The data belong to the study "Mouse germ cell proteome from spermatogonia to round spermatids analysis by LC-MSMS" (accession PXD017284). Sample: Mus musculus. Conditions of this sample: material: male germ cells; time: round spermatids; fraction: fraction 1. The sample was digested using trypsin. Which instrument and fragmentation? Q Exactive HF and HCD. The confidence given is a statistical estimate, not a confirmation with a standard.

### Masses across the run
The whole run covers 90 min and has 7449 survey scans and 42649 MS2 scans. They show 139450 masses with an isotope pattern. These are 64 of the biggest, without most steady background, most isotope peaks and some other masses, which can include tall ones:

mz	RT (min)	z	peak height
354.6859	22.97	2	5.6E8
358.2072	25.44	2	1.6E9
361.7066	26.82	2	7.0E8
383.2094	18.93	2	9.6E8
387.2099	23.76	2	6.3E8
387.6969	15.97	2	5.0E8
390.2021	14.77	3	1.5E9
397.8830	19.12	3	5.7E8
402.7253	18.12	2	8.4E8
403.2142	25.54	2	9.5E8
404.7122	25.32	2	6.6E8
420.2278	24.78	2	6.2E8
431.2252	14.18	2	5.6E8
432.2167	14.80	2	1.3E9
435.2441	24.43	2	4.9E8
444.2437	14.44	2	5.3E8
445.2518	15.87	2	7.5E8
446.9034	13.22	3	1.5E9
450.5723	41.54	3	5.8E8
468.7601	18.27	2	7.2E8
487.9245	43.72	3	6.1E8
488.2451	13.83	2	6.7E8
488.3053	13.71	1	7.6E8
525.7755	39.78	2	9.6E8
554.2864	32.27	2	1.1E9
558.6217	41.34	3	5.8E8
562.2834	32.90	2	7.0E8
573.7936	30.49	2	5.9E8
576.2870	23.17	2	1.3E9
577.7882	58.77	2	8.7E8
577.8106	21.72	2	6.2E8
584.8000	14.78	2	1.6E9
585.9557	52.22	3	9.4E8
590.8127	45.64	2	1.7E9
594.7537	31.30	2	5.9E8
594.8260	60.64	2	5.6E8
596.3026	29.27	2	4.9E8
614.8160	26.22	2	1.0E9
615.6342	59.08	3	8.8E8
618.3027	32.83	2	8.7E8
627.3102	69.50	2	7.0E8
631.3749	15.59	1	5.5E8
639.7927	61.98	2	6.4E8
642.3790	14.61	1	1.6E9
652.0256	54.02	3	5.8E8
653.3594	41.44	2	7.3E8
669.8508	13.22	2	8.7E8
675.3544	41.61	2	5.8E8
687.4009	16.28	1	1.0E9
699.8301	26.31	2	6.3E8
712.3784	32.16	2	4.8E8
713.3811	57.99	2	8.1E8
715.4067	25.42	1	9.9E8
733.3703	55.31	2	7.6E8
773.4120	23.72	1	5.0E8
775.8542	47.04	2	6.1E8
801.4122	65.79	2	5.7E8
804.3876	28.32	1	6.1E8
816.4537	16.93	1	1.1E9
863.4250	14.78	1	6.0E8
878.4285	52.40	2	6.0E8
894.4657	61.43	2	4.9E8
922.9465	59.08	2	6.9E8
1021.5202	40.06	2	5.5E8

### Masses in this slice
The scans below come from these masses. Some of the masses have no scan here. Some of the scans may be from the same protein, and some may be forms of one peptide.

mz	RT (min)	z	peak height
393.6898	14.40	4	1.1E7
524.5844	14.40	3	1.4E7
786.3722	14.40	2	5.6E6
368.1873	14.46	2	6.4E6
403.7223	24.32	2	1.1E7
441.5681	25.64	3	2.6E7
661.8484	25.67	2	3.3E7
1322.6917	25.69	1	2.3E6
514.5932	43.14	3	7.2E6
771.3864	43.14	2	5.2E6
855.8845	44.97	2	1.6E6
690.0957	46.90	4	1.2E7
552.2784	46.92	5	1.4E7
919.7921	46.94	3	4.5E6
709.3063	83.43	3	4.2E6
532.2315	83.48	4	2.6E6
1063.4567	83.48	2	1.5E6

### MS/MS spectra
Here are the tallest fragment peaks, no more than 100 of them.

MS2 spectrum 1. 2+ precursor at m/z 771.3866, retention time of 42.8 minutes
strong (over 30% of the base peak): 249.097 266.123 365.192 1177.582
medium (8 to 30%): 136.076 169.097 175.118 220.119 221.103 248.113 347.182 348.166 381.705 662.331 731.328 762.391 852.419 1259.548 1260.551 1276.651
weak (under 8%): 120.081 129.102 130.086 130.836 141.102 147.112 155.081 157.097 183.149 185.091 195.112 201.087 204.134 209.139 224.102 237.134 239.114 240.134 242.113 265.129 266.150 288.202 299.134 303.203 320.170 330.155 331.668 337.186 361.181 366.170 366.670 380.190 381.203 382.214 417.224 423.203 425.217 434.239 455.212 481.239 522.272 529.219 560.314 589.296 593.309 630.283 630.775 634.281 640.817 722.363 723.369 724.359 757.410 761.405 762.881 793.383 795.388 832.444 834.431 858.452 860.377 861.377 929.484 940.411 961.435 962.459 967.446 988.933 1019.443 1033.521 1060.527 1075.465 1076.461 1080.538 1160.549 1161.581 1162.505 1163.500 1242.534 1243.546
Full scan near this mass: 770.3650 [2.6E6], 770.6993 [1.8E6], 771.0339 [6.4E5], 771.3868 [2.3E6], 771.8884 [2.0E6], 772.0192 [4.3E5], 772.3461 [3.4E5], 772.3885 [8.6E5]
What each peak is:
* 1177.582 = y10+
* 249.097 = b2-NH3+
* 365.192 = b3+
* 266.123 = b2+
* 248.113 = b2-H2O+
* 1276.651 = y11+
* 852.419 = y7+
* 347.182 = b3-H2O+
* 348.166 = b3-NH3+
* 175.118 = y1+
* 136.076 = Imm-Y
* 967.446 = y8+
* 455.212 = internal-PLDE
* 288.202 = y2+
* 589.296 = y10++
* 1080.538 = y9+
* 762.881 = precursor-NH3++
* 1160.549 = y10-NH3+
* 237.134 = internal-HV
* 209.139 = internal-HV-CO
* 560.314 = y5+
Peptide call: QHVPLDEYSANLR
Probability correct: 99%

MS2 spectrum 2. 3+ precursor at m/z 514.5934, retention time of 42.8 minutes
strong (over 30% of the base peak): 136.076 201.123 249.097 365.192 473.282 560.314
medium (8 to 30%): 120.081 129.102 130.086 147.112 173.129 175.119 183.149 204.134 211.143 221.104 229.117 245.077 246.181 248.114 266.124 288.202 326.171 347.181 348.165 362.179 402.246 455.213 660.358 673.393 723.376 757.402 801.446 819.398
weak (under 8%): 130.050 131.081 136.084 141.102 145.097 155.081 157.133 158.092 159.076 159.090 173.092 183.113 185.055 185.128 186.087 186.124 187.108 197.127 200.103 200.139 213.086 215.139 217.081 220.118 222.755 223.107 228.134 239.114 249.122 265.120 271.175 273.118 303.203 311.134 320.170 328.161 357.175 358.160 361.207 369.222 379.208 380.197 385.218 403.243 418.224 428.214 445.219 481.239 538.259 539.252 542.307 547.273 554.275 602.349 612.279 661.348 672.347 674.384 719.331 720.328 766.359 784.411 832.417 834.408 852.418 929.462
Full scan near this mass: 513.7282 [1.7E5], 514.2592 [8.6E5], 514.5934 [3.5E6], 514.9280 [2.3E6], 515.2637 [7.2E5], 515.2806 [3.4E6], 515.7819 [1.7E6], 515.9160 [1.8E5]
Same neutral mass as scan 1, at another charge and at about the same time. Recurring here: scan 1's b2+, b3+, y1+, y2+, y5+ and y7+.
What each peak is:
* 136.076 = Imm-Y
* 560.314 = y5+
* 201.123 = internal-LD-CO
* 365.192 = b3+
* 249.097 = b2-NH3+
* 473.282 = y4+
* 175.119 = y1+
* 723.376 = y6+
* 266.124 = b2+
* 348.165 = b3-NH3+
* 402.246 = y3+
* 183.149 = internal-PL-CO
* 347.181 = b3-H2O+
* 288.202 = y2+
* 455.213 = internal-PLDE
* 248.114 = b2-H2O+
* 245.077 = internal-DE
* 326.171 = internal-PLD
* 229.117 = internal-LD
* 211.143 = internal-PL
* 819.398 = b7+
* 158.092 = y1-NH3+
* 672.347 = b6-H2O+
* 228.134 = internal-NL
* 852.418 = y7+
* 385.218 = y3-NH3+
* 271.175 = y2-NH3+
* 273.118 = internal-SAN
* 159.076 = internal-SA
* 131.081 = internal-SA-CO
* 200.139 = internal-NL-CO
* 834.408 = y7-H2O+
* 358.160 = internal-LDE
* 445.219 = b4-NH3+
* 217.081 = internal-DE-CO
* 197.127 = internal-VP
* 186.087 = internal-AN
* 542.307 = y5-H2O+
Peptide call: QHVPLDEYSANLR
Probability correct: 99%

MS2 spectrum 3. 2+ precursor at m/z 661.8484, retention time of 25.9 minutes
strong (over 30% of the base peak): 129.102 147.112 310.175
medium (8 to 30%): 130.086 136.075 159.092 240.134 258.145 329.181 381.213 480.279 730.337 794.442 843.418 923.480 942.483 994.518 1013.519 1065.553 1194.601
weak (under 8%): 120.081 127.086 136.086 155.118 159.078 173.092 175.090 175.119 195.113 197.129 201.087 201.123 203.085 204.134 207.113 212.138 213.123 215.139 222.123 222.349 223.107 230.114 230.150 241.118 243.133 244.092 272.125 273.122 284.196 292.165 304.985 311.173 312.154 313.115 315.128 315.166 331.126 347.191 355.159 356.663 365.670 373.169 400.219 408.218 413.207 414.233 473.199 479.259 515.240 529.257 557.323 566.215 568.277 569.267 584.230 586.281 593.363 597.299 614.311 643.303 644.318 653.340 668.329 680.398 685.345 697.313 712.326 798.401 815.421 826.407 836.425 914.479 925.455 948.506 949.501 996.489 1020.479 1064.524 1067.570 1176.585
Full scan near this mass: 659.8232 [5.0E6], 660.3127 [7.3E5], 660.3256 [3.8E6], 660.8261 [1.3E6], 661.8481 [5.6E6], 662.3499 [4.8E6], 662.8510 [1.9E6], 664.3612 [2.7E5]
What each peak is:
* 129.102 = y1-H2O+
* 310.175 = y2+
* 147.112 = y1+
* 136.075 = Imm-Y
* 381.213 = y3+
* 1065.553 = y10+
* 240.134 = b2-H2O+
* 130.086 = y1-NH3+
* 1194.601 = y11+
* 480.279 = y4+
* 843.418 = b8+
* 1013.519 = b10+
* 258.145 = b2+
* 923.480 = y8+
* 994.518 = y9+
* 730.337 = b7+
* 329.181 = b3+
* 942.483 = b9+
* 794.442 = y7+
* 311.173 = b3-H2O+
* 292.165 = y2-H2O+
* 680.398 = y6+
* 315.166 = internal-NSL
* 201.087 = internal-EA
* 241.118 = b2-NH3+
* 1176.585 = b11+
* 529.257 = b5+
* 201.123 = internal-SL
* 996.489 = b10-NH3+
* 400.219 = b4+
* 414.233 = internal-NSLV
* 312.154 = b3-NH3+
* 712.326 = b7-H2O+
* 593.363 = y5+
* 315.128 = internal-AEN
* 643.303 = b6+
* 272.125 = internal-EAA
* 173.092 = internal-EA-CO
* 815.421 = a8+
* 230.150 = a2+
* 653.340 = precursor-NH3++
* 331.126 = internal-ENS
* 313.115 = internal-ENS-H2O
* 244.092 = internal-EN
* 356.663 = b7-H2O++
* 365.670 = b7++
* 925.455 = b9-NH3+
* 413.207 = b8-H2O++
* 284.196 = internal-LVA
Peptide call: KEAAENSLVAYK
Probability correct: 99%

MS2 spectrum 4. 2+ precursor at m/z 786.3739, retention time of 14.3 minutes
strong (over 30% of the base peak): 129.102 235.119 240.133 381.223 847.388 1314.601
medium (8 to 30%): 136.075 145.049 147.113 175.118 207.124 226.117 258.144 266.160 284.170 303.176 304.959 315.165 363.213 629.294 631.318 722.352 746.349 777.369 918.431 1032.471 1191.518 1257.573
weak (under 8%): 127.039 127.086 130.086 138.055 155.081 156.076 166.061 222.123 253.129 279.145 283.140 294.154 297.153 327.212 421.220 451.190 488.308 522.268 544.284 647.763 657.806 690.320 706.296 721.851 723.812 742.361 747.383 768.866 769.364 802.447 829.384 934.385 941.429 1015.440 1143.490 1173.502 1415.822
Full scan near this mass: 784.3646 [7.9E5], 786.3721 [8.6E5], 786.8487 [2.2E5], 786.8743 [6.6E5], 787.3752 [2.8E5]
What each peak is:
* 381.223 = y3+
* 129.102 = y1-H2O+
* 240.133 = b2-H2O+
* 235.119 = internal-PH
* 1314.601 = y12+
* 847.388 = y7+
* 631.318 = y5+
* 1032.471 = y9+
* 284.170 = y2+
* 777.369 = precursor-H2O++
* 918.431 = y8+
* 147.113 = y1+
* 1257.573 = y11+
* 136.075 = Imm-Y
* 266.160 = y2-H2O+
* 363.213 = y3-H2O+
* 226.117 = internal-PQ
* 207.124 = internal-PH-CO
* 746.349 = y6+
* 629.294 = y11++
* 315.165 = b3+
* 258.144 = b2+
* 1191.518 = b11+
* 657.806 = y12++
* 130.086 = y1-NH3+
* 283.140 = internal-GPQ
* 1173.502 = b11-H2O+
* 127.086 = internal-GP-CO
* 1143.490 = y10-NH3+
* 1015.440 = y9-NH3+
* 544.284 = y4+
* 941.429 = b9+
* 721.851 = y13++
* 829.384 = y7-H2O+
* 155.081 = internal-GP
* 522.268 = b5-H2O+
* 297.153 = b3-H2O+
Peptide call: EKGPQNATDSYPHK
Probability correct: 99%

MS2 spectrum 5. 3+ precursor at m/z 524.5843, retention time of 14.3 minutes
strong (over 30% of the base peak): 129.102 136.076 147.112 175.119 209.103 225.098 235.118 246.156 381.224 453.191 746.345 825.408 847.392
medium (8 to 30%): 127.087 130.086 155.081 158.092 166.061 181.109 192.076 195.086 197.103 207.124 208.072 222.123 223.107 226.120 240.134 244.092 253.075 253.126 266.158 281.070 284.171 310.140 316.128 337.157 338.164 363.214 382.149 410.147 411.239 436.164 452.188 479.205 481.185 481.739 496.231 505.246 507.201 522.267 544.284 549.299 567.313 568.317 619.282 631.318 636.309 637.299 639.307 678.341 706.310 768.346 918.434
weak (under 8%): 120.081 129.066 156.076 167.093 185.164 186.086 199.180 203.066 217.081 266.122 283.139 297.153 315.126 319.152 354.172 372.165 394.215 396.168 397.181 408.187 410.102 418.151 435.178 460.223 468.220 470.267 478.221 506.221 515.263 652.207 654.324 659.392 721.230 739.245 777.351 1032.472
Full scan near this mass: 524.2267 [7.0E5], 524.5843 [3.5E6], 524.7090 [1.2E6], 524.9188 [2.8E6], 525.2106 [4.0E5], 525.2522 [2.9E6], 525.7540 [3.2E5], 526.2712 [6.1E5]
The same neutral mass as scan 4, in a different charge state and at about the same time. Recurring here: scan 4's y2+, y3+, y4+, y5+, y6+, y7+, y8+ and y9+.
What each peak is:
* 129.102 = y1-H2O+
* 381.224 = y3+
* 746.345 = y6+
* 136.076 = Imm-Y
* 847.392 = y7+
* 147.112 = y1+
* 631.318 = y5+
* 240.134 = b2-H2O+
* 130.086 = y1-NH3+
* 284.171 = y2+
* 363.214 = y3-H2O+
* 266.158 = y2-H2O+
* 636.309 = b6-H2O+
* 522.267 = b5-H2O+
* 918.434 = y8+
* 544.284 = y4+
* 506.221 = b10-NH3++
* 283.139 = internal-GPQ
* 297.153 = b3-H2O+
* 354.172 = b7-H2O++
* 654.324 = b6+
* 397.181 = internal-GPQN
* 1032.472 = y9+
* 319.152 = b6-NH3++
Peptide call: EKGPQNATDSYPHK
Probability correct: 99%

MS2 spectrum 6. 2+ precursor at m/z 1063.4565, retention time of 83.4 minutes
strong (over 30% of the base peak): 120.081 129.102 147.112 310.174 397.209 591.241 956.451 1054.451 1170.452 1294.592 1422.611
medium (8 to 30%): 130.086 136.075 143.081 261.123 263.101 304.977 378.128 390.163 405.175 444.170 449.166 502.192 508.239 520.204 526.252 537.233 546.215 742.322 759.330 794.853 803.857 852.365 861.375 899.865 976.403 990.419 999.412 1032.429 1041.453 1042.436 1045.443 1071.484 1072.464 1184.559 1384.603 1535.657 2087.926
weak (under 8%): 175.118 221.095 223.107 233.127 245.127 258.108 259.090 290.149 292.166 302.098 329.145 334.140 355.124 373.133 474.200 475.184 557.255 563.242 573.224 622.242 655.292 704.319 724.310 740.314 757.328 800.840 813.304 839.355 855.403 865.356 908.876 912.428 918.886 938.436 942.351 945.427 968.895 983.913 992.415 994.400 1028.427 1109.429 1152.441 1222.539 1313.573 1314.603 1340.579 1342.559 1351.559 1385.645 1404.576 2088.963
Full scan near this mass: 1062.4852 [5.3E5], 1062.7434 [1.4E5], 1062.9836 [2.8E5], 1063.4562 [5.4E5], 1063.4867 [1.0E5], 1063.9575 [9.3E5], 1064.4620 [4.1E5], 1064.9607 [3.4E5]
What each peak is:
* 120.081 = Imm-F
* 1054.451 = precursor-H2O++
* 397.209 = y3+
* 147.112 = y1+
* 129.102 = y1-H2O+
* 1422.611 = y12+
* 591.241 = b6+
* 310.174 = y2+
* 956.451 = y8+
* 1170.452 = b11+
* 742.322 = y6+
* 136.075 = Imm-Y
* 130.086 = y1-NH3+
* 378.128 = internal-FDD
* 526.252 = y4+
* 520.204 = b5+
* 508.239 = y4-H2O+
* 803.857 = y14++
* 263.101 = internal-FD
* 449.166 = internal-AFDD
* 1384.603 = b13+
* 143.081 = b2+
* 861.375 = y15++
* 502.192 = b5-H2O+
* 794.853 = y14-H2O++
* 759.330 = y13-H2O++
* 1535.657 = y13+
* 1071.484 = y9+
* 405.175 = b4+
* 852.365 = y15-H2O++
* 1184.559 = y10+
* 942.351 = b9+
* 655.292 = y5+
* 302.098 = internal-DDA
* 1152.441 = b11-H2O+
* 855.403 = y7+
* 704.319 = b7+
* 573.224 = b6-H2O+
* 983.913 = y17-NH3++
* 1351.559 = y11+
* 992.415 = y17++
* 334.140 = internal-AFD
* 1404.576 = y12-H2O+
* 290.149 = b3+
* 938.436 = y8-H2O+
* 292.166 = y2-H2O+
* 724.310 = y6-H2O+
* 563.242 = a6+
* 259.090 = internal-EE
* 918.886 = y16++
Peptide call: AAFDDAIAELDTLSEESYK plus a calcium ion in place of two protons (+37.947 Da), site not determined
Probability correct: 90%

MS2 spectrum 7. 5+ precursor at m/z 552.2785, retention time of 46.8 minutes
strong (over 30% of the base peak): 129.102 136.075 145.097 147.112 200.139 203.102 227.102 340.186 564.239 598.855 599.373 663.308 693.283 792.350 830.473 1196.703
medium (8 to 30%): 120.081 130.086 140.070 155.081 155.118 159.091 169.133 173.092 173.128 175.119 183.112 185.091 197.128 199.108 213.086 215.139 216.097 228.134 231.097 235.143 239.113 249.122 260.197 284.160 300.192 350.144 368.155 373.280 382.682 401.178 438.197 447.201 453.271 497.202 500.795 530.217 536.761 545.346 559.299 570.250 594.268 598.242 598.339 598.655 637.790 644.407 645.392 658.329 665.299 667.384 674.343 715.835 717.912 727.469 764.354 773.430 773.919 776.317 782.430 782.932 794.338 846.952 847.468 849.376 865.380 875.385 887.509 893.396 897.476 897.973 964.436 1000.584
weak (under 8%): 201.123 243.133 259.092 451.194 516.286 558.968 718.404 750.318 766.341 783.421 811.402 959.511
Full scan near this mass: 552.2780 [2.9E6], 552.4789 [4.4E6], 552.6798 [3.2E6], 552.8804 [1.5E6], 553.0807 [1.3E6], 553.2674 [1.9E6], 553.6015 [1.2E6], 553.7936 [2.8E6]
What each peak is:
* 599.373 = y5+
* 129.102 = y1-H2O+
* 792.350 = b6+
* 136.075 = Imm-Y
* 663.308 = b5+
* 1196.703 = y10+
* 564.239 = internal-YRED
* 340.186 = internal-PEI
* 147.112 = y1+
* 598.855 = y10++
* 130.086 = y1-NH3+
* 159.091 = Imm-W
* 260.197 = y2+
* 235.143 = a2+
* 846.952 = y14++
* 1000.584 = y8+
* 300.192 = y5++
* 782.932 = y13++ M+1
* 875.385 = b7-H2O+
* 893.396 = b7+
* 782.430 = y13++
* 897.973 = y15++ M+1
* 453.271 = internal-PEII
* 773.430 = y13-H2O++
* 598.655 = y15+++
* 764.354 = a6+
* 401.178 = internal-RED
* 727.469 = y6+
* 667.384 = y11++
* 897.476 = y15++
* 368.155 = internal-ETH
* 350.144 = internal-ETH-H2O
* 717.912 = y12++
* 773.919 = y13-NH3++
* 284.160 = internal-PVS
* 964.436 = b8+
* 438.197 = b7-H2O++
* 598.339 = internal-PVSWK
* 447.201 = b7++
* 530.217 = internal-REDE
* 497.202 = internal-EETH
* 500.795 = y8++
* 373.280 = y3+
Peptide call: VYREDETATEETHPVSWKPEIIK
Probability correct: 99%

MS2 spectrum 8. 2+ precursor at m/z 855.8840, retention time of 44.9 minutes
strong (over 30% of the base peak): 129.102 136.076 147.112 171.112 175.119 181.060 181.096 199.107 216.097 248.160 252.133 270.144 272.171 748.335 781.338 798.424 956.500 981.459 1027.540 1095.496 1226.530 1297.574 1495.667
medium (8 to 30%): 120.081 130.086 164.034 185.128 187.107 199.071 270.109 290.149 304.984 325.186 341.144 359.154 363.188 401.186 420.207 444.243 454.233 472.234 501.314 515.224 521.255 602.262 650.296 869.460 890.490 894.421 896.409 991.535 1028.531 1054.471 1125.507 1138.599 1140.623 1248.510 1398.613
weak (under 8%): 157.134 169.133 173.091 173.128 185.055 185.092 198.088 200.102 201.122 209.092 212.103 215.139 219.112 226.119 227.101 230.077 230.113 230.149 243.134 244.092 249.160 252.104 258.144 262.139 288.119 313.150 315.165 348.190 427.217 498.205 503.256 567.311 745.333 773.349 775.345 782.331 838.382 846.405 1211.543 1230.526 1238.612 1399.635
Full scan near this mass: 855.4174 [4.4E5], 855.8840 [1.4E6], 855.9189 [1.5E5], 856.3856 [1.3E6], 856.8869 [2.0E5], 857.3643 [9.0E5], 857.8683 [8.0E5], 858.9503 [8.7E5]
What each peak is:
* 248.160 = y2+
* 216.097 = b2+
* 129.102 = y1-H2O+
* 1495.667 = y14+
* 252.133 = internal-PTA-H2O
* 1095.496 = y10+
* 147.112 = y1+
* 1297.574 = y12+
* 781.338 = y7+
* 270.144 = internal-PTA
* 748.335 = y14++
* 1226.530 = y11+
* 981.459 = y9+
* 420.207 = y4+
* 1398.613 = y13+
* 130.086 = y1-NH3+
* 521.255 = y5+
* 894.421 = y8+
* 199.071 = b2-NH3+
* 650.296 = y6+
* 270.109 = internal-ETG-H2O
* 401.186 = internal-PTAM
* 363.188 = y3+
* 515.224 = internal-PTAMN
* 602.262 = internal-PTAMNS
* 313.150 = b3+
* 288.119 = internal-ETG
* 198.088 = b2-H2O+
* 230.149 = y2-H2O+
* 315.165 = internal-NSI
Peptide call: SQPTAMNSIMETGN(deam)TK
Probability correct: 99%

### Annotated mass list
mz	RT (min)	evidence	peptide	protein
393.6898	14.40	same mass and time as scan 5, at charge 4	EKGPQNATDSYPHK	Plrg1
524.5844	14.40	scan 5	EKGPQNATDSYPHK	Plrg1
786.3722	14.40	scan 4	EKGPQNATDSYPHK	Plrg1
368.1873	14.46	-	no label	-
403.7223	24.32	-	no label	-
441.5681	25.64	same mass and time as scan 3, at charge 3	KEAAENSLVAYK	Ywhae
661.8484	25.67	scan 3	KEAAENSLVAYK	Ywhae
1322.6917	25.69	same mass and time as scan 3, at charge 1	KEAAENSLVAYK	Ywhae
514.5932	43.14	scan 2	QHVPLDEYSANLR	Iah1
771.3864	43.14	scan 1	QHVPLDEYSANLR	Iah1
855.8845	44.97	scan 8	SQPTAMNSIMETGN(deam)TK	Plrg1
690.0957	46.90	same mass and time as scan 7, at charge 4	VYREDETATEETHPVSWKPEIIK	Plrg1
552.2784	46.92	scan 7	VYREDETATEETHPVSWKPEIIK	Plrg1
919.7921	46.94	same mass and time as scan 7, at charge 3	VYREDETATEETHPVSWKPEIIK	Plrg1
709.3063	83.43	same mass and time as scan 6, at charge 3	AAFDDAIAELDTLSEESYK plus a calcium ion in place of two protons (+37.947 Da), site not determined	Ywhae
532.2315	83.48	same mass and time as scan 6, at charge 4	AAFDDAIAELDTLSEESYK plus a calcium ion in place of two protons (+37.947 Da), site not determined	Ywhae
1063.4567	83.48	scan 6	AAFDDAIAELDTLSEESYK and a calcium ion in place of two protons (+37.947 Da), position not fixed by the fragments	Ywhae

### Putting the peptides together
- Scans 3 and 6: 2 peptides of 14-3-3 protein epsilon (Ywhae, P62259). These scans cover residues 142-153 and 197-215 of its 255 residues.
- Scans 4, 5, 7 and 8: 3 peptides of Pleiotropic regulator 1 (Plrg1, Q922V4). These scans cover residues 67-80, 157-172 and 487-509 of its 513 residues.